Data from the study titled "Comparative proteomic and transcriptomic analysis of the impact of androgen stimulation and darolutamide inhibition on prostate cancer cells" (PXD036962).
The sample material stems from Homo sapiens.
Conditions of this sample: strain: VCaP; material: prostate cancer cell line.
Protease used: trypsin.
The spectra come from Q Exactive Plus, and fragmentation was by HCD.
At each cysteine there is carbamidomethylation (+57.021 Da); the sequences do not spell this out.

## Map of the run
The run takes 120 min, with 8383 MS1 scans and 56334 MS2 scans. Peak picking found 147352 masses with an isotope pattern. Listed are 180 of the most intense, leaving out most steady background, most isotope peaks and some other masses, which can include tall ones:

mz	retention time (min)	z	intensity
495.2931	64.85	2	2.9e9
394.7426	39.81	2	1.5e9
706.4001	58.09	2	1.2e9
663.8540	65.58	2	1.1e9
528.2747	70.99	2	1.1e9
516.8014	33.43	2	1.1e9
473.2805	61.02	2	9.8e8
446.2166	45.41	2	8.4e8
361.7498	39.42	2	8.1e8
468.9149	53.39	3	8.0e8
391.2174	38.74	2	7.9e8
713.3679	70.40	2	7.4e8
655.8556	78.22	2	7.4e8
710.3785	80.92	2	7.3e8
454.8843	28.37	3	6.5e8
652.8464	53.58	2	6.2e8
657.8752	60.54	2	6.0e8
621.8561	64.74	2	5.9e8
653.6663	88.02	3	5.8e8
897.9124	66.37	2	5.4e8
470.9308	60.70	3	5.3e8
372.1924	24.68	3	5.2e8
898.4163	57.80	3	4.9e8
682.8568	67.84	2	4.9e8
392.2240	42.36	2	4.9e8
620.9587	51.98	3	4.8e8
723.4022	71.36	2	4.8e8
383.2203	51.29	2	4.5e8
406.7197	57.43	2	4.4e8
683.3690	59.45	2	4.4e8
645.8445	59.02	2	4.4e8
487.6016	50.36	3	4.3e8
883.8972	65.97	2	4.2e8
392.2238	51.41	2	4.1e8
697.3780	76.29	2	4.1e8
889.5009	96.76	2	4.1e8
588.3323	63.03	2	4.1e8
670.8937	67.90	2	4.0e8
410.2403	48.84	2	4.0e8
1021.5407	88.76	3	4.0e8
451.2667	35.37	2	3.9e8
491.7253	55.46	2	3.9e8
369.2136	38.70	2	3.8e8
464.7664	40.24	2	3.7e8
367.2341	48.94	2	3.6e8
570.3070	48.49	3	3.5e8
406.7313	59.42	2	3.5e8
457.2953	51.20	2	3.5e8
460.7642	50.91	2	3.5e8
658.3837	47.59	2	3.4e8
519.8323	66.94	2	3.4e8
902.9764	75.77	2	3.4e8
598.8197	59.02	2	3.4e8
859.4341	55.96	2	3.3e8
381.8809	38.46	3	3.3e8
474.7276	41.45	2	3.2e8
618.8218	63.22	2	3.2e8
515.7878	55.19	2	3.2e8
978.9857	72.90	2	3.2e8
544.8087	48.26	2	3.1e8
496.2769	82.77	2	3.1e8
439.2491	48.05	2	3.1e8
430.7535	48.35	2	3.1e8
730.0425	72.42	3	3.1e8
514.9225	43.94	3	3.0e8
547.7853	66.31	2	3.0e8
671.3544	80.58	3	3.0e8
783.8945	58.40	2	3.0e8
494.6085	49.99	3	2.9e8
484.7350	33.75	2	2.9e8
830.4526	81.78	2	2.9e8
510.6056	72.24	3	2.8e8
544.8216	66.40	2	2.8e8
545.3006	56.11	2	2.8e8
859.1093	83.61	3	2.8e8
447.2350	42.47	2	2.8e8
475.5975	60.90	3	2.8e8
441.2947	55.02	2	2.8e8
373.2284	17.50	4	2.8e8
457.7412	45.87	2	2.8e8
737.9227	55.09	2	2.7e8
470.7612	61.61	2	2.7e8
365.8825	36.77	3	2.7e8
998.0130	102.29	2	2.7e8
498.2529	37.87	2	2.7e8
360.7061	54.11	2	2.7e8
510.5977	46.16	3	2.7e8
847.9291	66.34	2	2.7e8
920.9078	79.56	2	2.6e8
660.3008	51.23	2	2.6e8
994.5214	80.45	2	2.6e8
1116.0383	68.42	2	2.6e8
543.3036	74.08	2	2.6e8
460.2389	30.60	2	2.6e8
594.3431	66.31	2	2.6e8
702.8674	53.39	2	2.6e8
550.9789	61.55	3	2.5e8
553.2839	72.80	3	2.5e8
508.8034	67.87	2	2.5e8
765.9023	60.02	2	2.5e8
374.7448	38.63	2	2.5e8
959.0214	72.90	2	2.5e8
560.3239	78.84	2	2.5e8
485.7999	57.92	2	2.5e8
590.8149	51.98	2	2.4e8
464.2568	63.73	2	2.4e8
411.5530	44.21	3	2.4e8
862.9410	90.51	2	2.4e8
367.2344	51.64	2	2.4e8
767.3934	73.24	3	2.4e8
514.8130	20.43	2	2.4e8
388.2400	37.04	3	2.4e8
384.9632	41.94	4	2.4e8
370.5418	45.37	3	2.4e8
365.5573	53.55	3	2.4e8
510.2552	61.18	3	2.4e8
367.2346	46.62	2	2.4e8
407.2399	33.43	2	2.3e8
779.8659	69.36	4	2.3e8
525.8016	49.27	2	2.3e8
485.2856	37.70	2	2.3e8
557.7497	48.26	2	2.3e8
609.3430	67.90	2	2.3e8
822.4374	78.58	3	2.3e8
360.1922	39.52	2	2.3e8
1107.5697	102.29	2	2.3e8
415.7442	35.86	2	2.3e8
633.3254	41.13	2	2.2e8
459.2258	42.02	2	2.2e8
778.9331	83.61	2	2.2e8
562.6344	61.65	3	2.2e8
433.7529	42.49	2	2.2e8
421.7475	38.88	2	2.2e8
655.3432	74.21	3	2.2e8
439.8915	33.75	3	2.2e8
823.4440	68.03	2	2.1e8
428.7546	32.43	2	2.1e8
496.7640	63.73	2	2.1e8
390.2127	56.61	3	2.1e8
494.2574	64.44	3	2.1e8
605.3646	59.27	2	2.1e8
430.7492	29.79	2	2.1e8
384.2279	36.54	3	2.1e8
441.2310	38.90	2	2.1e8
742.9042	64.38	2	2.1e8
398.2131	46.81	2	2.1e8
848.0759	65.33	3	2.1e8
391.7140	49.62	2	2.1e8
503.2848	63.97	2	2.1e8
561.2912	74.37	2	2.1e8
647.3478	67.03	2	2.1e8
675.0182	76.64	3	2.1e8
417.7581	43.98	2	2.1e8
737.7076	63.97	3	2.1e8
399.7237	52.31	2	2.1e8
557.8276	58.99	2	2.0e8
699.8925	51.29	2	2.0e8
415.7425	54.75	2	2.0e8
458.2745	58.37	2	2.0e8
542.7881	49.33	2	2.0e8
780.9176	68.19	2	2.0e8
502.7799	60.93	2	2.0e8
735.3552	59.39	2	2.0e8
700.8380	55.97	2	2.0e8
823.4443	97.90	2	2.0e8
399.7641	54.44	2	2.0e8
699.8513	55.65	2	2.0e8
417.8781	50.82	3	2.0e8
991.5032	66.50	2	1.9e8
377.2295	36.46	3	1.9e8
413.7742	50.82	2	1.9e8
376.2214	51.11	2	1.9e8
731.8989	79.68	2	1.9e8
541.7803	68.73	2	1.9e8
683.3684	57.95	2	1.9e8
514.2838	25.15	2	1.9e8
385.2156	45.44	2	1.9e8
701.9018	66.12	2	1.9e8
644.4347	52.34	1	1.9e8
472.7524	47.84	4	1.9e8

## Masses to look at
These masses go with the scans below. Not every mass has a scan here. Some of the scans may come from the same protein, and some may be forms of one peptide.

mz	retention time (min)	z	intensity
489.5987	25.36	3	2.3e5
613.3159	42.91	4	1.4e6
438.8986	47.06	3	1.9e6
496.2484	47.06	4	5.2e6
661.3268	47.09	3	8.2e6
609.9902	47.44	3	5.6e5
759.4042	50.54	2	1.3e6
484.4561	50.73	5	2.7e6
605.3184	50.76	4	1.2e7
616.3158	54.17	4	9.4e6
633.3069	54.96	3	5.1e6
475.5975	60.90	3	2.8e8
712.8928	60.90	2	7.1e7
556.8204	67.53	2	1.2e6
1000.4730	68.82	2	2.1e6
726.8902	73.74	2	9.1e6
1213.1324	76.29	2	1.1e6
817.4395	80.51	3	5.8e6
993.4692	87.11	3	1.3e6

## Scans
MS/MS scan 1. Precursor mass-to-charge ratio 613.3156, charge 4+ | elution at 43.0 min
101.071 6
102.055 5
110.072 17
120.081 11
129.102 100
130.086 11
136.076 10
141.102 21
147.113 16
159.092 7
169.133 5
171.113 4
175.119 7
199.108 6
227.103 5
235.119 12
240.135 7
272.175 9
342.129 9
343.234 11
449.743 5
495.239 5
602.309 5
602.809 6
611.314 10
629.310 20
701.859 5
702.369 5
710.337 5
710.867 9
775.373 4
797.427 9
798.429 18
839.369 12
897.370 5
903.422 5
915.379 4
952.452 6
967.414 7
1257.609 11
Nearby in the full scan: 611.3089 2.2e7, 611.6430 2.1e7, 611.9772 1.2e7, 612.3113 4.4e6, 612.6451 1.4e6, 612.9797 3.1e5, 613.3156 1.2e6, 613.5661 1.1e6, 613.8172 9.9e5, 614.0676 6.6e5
Candidate: IKPHLM(ox)SQELPEDW(ox)DKQPVK, 35%; or something unlisted, 65%
Fragment annotation:
- 147.113: y1
- 343.234: y3
- 1257.609: y10
- 629.310: y10++
- 129.102: y1-H2O
- 130.086: y1-NH3
- 449.743: y7-H2O++
- 701.859: b12-NH3++
- 342.129: internal PED
- 495.239: internal PHLM(ox)
- 101.071: Q immonium
- 102.055: E immonium
- 110.072: H immonium
- 159.092: W immonium

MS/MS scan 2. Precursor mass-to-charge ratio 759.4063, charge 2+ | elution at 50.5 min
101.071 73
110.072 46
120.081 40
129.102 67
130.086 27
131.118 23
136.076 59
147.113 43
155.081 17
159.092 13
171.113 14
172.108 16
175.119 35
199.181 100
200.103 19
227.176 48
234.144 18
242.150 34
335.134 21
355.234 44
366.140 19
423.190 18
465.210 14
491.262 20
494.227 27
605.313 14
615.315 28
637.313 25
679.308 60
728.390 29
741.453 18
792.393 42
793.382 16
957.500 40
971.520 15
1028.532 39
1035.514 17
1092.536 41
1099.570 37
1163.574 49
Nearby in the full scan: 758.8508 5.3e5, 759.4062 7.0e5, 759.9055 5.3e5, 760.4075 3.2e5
Candidate: LLQAGGSVLGQAM(ox)EK, 99%
Fragment annotation:
- 147.113: y1
- 423.190: y3
- 494.227: y4
- 679.308: y6
- 792.393: y7
- 1035.514: y10
- 1092.536: y11
- 1163.574: y12
- 227.176: b2
- 355.234: b3
- 129.102: y1-H2O
- 130.086: y1-NH3
- 728.390: y7-CH4SO
- 971.520: y10-CH4SO
- 1028.532: y11-CH4SO
- 1099.570: y12-CH4SO
- 637.313: y13-H2O++
- 199.181: a2
- 171.113: internal LG
- 172.108: internal QA-CO
- 200.103: internal QA
- 242.150: internal LQ
- 101.071: Q immonium

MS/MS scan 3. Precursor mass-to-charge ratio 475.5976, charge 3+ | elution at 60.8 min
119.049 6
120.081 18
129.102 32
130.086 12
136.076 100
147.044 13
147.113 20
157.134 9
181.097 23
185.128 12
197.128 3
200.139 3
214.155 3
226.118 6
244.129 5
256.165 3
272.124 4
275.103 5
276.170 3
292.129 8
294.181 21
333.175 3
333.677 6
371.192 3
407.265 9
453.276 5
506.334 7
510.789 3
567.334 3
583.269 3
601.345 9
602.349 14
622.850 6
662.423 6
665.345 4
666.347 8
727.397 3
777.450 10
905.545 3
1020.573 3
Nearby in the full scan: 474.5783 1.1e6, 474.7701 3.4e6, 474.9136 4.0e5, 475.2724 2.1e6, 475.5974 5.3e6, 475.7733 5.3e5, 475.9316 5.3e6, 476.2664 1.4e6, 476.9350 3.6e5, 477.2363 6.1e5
Candidate: YQLDKDGVVLFK, 99%
Fragment annotation:
- 147.113: y1
- 294.181: y2
- 407.265: y3
- 506.334: y4
- 662.423: y6
- 777.450: y7
- 905.545: y8
- 453.276: y8++
- 1020.573: y9
- 510.789: y9++
- 567.334: y10++
- 292.129: b2
- 129.102: y1-H2O
- 130.086: y1-NH3
- 276.170: y2-H2O
- 622.850: y11-NH3++
- 275.103: b2-NH3
- 244.129: internal DK
- 256.165: internal GVV
- 272.124: internal DGV
- 371.192: internal DGVV
- 120.081: F immonium
- 136.076: Y immonium

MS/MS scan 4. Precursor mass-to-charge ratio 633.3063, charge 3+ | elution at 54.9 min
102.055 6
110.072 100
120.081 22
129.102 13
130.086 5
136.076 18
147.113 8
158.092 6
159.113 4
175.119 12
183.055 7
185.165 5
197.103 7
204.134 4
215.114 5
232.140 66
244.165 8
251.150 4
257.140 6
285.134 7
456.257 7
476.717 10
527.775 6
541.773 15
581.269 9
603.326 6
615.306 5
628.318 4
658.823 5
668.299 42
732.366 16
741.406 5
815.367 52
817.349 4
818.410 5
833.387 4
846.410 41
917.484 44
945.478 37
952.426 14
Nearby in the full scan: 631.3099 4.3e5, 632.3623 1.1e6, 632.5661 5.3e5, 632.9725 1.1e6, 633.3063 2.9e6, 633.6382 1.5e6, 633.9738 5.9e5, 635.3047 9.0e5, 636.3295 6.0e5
Candidate: GRIEFENVHFSYADGR with an M+1 precursor, 99%
Fragment annotation:
- 175.119: y1
- 232.140: y2
- 581.269: y5
- 668.299: y6
- 815.367: y7
- 952.426: y8
- 476.717: y8++
- 456.257: b4
- 603.326: b5
- 732.366: b6
- 846.410: b7
- 945.478: b8
- 541.773: b9++
- 615.306: b10++
- 658.823: b11++
- 833.387: b14++
- 158.092: y1-NH3
- 215.114: y2-NH3
- 197.103: b2-NH3
- 818.410: a7
- 917.484: a8
- 257.140: internal HF-CO
- 285.134: internal HF
- 102.055: E immonium
- 110.072: H immonium
- 120.081: F immonium
- 136.076: Y immonium

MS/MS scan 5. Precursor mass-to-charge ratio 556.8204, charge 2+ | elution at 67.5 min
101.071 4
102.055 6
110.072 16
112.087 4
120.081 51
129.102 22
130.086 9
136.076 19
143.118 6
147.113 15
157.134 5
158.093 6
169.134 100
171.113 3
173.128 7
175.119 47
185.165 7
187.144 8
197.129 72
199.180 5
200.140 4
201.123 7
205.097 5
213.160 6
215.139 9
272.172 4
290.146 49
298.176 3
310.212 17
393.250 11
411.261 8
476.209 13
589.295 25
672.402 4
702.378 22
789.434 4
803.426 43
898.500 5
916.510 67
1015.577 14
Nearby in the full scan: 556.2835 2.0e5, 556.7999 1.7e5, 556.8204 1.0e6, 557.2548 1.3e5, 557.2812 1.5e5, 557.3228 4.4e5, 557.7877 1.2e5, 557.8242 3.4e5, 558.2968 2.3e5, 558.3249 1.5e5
Candidate: PVLTLLADDR, 99%
Fragment annotation:
- 175.119: y1
- 290.146: y2
- 476.209: y4
- 589.295: y5
- 702.378: y6
- 803.426: y7
- 916.510: y8
- 1015.577: y9
- 197.129: b2
- 310.212: b3
- 411.261: b4
- 158.093: y1-NH3
- 898.500: y8-H2O
- 393.250: b4-H2O
- 169.134: a2
- 185.165: internal VL-CO
- 187.144: internal LT-CO
- 213.160: internal VL
- 215.139: internal LT
- 112.087: R-NH3 immonium

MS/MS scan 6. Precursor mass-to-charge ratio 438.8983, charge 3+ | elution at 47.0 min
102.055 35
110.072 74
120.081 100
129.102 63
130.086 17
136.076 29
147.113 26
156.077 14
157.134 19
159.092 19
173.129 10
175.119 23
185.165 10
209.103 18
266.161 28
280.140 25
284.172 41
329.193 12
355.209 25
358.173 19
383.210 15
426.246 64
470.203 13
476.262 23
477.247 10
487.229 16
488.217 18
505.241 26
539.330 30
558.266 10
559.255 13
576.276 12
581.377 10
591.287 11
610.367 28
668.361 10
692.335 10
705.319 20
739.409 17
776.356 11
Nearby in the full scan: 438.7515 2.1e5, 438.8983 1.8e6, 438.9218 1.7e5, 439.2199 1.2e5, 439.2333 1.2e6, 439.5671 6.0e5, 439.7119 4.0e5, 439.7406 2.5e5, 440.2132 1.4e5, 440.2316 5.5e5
Candidate: (fo)-KSNFAEALAAHK, 75%; or KS(fo)NFAEALAAHK, 15%
These differ only in where the modification sits.
Fragment annotation for the first candidate:
- 147.113: y1
- 284.172: y2
- 355.209: y3
- 426.246: y4
- 539.330: y5
- 610.367: y6
- 739.409: y7
- 358.173: b3
- 505.241: b4
- 576.276: b5
- 705.319: b6
- 776.356: b7
- 130.086: y1-NH3
- 266.161: y2-H2O
- 487.229: b4-H2O
- 488.217: b4-NH3
- 558.266: b5-H2O
- 559.255: b5-NH3
- 129.102: a1
- 477.247: a4
- 209.103: internal AH
- 280.140: internal AAH
- 102.055: E immonium
- 110.072: H immonium
- 120.081: F immonium

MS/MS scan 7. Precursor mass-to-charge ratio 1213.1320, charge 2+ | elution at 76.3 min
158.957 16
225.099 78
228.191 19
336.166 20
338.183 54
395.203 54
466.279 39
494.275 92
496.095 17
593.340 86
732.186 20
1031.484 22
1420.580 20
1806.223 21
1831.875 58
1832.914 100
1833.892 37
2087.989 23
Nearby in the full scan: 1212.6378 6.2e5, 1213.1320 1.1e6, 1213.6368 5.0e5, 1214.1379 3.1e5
Candidate: SHIGVVPQDTVLFNDTIADNIR with an M+1 precursor, 40%; or SHIGVVPQDTVLFN(deam)DTIADNIR, 10%; or SHIGVVPQ(deam)DTVLFNDTIADNIR, 5%; or something unlisted, 45%
Either deamidation, or the instrument picked a heavier isotope.
Fragment annotation for the first candidate:
- 225.099: b2
- 338.183: b3
- 395.203: b4
- 494.275: b5
- 593.340: b6
- 466.279: a5

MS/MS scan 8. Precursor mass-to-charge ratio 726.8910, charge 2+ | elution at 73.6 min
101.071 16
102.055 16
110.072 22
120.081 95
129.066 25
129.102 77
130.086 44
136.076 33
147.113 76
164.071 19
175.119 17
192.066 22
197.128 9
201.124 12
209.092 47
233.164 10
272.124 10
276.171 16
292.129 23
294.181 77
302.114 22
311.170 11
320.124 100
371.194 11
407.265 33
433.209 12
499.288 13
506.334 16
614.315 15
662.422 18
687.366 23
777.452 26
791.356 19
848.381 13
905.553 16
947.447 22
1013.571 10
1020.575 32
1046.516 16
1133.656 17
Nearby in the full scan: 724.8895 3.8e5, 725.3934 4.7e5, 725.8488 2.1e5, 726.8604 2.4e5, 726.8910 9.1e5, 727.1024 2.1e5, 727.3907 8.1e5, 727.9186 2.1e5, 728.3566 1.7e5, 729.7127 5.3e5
Against scan 3, the neutral mass is about 28.00 Da heavier. The peaks in common include scan 3's y1, y2, y3, y4, y6, y7, y8 and y9. Shifted by that mass: scan 3's b2 to 320.124.
Candidate: (fo)-YQLDKDGVVLFK, 90%
Fragment annotation:
- 147.113: y1
- 294.181: y2
- 407.265: y3
- 506.334: y4
- 662.422: y6
- 777.452: y7
- 905.553: y8
- 1020.575: y9
- 1133.656: y10
- 192.066: b1
- 320.124: b2
- 433.209: b3
- 791.356: b6
- 848.381: b7
- 947.447: b8
- 1046.516: b9
- 129.102: y1-H2O
- 130.086: y1-NH3
- 276.171: y2-H2O
- 302.114: b2-H2O
- 164.071: a1
- 292.129: a2
- 272.124: internal DGV
- 371.194: internal DGVV
- 101.071: Q immonium
- 120.081: F immonium
- 136.076: Y immonium

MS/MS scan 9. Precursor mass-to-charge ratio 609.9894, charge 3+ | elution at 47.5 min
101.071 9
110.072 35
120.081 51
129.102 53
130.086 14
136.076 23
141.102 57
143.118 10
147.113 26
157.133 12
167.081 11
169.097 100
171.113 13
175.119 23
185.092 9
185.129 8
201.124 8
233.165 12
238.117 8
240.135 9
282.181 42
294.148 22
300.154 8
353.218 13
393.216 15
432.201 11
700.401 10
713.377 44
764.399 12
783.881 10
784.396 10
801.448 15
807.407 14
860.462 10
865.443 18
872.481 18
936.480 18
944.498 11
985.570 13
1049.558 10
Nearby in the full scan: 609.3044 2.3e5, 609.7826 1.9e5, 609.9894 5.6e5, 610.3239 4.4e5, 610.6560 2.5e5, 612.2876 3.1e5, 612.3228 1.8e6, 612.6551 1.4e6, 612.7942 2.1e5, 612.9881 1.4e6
Candidate: PVHTLSPGAPSAPALPCR, 60%; or something unlisted, 40%
Fragment annotation:
- 175.119: y1
- 432.201: y3
- 713.377: y6
- 860.462: b9
- 300.154: y5-NH3++
- 807.407: y16-H2O++
- 110.072: H immonium

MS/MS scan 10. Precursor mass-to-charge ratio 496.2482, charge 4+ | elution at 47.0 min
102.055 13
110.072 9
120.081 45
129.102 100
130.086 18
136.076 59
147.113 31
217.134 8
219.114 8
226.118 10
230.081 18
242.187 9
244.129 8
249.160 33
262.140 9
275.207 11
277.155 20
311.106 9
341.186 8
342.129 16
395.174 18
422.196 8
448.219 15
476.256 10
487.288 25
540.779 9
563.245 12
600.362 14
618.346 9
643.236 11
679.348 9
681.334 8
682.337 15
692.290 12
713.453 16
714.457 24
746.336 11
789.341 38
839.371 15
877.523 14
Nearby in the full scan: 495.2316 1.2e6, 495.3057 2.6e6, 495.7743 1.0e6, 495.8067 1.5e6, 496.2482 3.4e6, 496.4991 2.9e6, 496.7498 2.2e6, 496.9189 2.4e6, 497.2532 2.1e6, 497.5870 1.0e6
Candidate: IKPHLM(ox)SQELPEDWDK, 99%
Fragment annotation:
- 147.113: y1
- 262.140: y2
- 448.219: y3
- 563.245: y4
- 692.290: y5
- 789.341: y6
- 395.174: y6++
- 242.187: b2
- 476.256: b8++
- 540.779: b9++
- 129.102: y1-H2O
- 130.086: y1-NH3
- 244.129: y2-H2O
- 342.129: internal PED
- 643.236: internal PEDWD
- 102.055: E immonium
- 110.072: H immonium

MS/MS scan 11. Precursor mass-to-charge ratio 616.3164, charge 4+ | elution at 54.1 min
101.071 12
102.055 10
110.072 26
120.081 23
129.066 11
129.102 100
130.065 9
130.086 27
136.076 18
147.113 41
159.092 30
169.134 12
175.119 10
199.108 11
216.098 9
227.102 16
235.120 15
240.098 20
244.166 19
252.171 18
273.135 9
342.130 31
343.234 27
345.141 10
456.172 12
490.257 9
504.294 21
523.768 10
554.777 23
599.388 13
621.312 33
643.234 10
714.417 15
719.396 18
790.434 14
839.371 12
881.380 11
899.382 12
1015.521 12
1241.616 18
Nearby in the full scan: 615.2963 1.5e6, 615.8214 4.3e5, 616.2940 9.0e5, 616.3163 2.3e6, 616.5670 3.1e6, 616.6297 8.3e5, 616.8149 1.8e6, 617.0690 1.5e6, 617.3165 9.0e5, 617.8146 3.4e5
Candidate: (fo)-IKPHLM(ox)SQELPEDWDKQPVK, 40%; or something unlisted, 60%
Fragment annotation:
- 147.113: y1
- 343.234: y3
- 599.388: y5
- 714.417: y6
- 1015.521: y8
- 1241.616: y10
- 621.312: y10++
- 504.294: b4
- 490.257: b8++
- 554.777: b9++
- 129.102: y1-H2O
- 130.086: y1-NH3
- 252.171: b2-H2O
- 199.108: internal PE-CO
- 216.098: internal SQ
- 227.102: internal PE
- 235.120: internal PH
- 342.130: internal PED
- 345.141: internal SQE
- 643.234: internal PEDWD
- 101.071: Q immonium
- 102.055: E immonium
- 110.072: H immonium
- 159.092: W immonium

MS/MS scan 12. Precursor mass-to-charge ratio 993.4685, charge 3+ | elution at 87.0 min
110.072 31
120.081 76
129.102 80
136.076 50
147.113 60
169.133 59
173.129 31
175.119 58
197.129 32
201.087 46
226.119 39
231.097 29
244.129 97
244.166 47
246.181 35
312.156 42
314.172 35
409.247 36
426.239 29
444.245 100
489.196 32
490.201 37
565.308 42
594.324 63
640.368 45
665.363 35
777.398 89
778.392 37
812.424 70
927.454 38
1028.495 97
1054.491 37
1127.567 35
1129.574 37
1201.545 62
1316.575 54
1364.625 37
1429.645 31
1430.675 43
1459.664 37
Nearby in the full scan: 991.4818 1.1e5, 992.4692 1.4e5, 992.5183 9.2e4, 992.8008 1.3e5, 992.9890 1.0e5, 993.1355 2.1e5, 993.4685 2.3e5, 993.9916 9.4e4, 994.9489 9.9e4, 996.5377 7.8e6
Candidate: none found

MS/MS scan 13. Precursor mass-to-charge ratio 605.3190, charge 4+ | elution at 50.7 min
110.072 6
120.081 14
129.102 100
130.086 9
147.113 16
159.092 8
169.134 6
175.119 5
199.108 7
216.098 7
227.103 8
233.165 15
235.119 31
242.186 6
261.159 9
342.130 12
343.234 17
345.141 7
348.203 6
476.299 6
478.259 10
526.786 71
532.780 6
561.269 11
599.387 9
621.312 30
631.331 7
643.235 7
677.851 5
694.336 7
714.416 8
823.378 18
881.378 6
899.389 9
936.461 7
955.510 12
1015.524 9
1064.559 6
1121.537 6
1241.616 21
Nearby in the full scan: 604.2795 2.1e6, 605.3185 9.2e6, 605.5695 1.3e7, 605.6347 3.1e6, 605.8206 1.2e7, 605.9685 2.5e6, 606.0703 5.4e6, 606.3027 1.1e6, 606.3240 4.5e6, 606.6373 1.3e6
Candidate: IKPHLMSQELPEDWDKQPVK, 90%
Fragment annotation:
- 147.113: y1
- 343.234: y3
- 599.387: y5
- 714.416: y6
- 1015.524: y8
- 1241.616: y10
- 621.312: y10++
- 677.851: y11++
- 242.186: b2
- 476.299: b4
- 1064.559: b9
- 532.780: b9++
- 129.102: y1-H2O
- 130.086: y1-NH3
- 342.130: internal PED
- 345.141: internal SQE
- 348.203: internal PHL
- 643.235: internal PEDWD
- 694.336: internal PHLMSQ
- 110.072: H immonium
- 159.092: W immonium

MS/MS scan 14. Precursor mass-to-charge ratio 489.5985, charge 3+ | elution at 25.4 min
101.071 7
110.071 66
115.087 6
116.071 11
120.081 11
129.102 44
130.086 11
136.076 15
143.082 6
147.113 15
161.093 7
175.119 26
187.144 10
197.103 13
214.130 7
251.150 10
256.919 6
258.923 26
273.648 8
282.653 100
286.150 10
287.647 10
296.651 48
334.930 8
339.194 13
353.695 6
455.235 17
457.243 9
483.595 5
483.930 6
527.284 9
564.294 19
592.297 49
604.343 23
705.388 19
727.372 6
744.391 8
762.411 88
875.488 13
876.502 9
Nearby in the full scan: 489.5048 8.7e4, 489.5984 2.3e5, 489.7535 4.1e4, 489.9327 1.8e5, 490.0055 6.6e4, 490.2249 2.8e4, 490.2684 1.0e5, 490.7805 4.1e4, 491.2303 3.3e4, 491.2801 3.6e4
Candidate: GRPGSHLGTSTLQR, 99%
Fragment annotation:
- 175.119: y1
- 604.343: y5
- 875.488: y8
- 214.130: b2
- 455.235: b5
- 592.297: b6
- 296.651: b6++
- 705.388: b7
- 762.411: b8
- 286.150: y2-NH3
- 197.103: b2-NH3
- 287.647: b6-H2O++
- 744.391: b8-H2O
- 483.595: p-H2O+++
- 483.930: p-NH3+++
- 251.150: internal HL
- 101.071: Q immonium
- 110.071: H immonium

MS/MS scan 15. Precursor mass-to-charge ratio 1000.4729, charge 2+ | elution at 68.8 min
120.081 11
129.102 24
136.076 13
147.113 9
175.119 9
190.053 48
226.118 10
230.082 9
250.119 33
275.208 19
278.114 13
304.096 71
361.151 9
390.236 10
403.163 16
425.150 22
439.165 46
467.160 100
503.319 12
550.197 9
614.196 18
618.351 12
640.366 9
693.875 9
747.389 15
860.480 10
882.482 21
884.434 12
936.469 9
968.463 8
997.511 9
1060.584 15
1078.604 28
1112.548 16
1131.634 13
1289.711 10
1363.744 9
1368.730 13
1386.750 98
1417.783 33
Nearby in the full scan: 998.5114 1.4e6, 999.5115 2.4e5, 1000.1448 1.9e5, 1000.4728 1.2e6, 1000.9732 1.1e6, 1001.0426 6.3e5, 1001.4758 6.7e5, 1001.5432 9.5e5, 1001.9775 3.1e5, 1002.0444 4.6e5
Candidate: (ac)-M(ox)NYM(ox)PGTASLIEDIDKK, 99%
Fragment annotation:
- 147.113: y1
- 275.208: y2
- 390.236: y3
- 503.319: y4
- 618.351: y5
- 747.389: y6
- 860.480: y7
- 1060.584: y9
- 1131.634: y10
- 1386.750: y13
- 693.875: y13++
- 190.053: b1
- 304.096: b2
- 467.160: b3
- 614.196: b4
- 129.102: y1-H2O
- 1368.730: y13-H2O
- 403.163: b3-CH4SO
- 550.197: b4-CH4SO
- 439.165: a3
- 250.119: internal NY-CO
- 278.114: internal NY
- 425.150: internal NYM(ox)
- 136.076: Y immonium

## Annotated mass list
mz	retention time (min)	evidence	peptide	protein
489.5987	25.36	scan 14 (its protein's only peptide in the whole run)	GRPGSHLGTSTLQR	ZBED6 (rests on one peptide)
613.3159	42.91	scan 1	IKPHLM(ox)SQELPEDW(ox)DKQPVK (only a guess)	P4HB, if the peptide is right
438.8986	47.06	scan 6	(fo)-KSNFAEALAAHK (site uncertain)	P4HB
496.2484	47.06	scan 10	IKPHLM(ox)SQELPEDWDK	P4HB
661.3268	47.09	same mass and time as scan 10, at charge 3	IKPHLM(ox)SQELPEDWDK	P4HB
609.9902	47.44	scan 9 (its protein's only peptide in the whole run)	PVHTLSPGAPSAPALPCR (uncertain)	FAM110A, if the peptide is right (rests on one peptide)
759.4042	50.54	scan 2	LLQAGGSVLGQAM(ox)EK	CYP51A1
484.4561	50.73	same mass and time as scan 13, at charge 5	IKPHLMSQELPEDWDKQPVK	P4HB
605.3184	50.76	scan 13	IKPHLMSQELPEDWDKQPVK	P4HB
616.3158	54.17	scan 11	(fo)-IKPHLM(ox)SQELPEDWDKQPVK (only a guess)	P4HB, if the peptide is right
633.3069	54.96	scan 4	GRIEFENVHFSYADGR with an M+1 precursor	ABCB6
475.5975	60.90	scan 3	YQLDKDGVVLFK	P4HB
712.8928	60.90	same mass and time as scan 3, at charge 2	YQLDKDGVVLFK	P4HB
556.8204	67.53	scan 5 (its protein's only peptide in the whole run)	PVLTLLADDR	FBXW9 (rests on one peptide)
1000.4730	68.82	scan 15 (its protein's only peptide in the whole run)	(ac)-M(ox)NYM(ox)PGTASLIEDIDKK	LSM1 (rests on one peptide)
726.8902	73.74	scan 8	(fo)-YQLDKDGVVLFK	P4HB
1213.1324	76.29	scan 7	SHIGVVPQDTVLFNDTIADNIR with an M+1 precursor (only a guess)	ABCB6, if the peptide is right
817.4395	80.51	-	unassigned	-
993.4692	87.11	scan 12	unassigned	-

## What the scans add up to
- Scans 3, 6, 8, 10 and 13: 4 peptides of Protein disulfide-isomerase (P4HB, P07237). These scans cover residues 31-42, 196-207 and 351-370 of its 508 residues. Scans 1 and 11 may belong here too.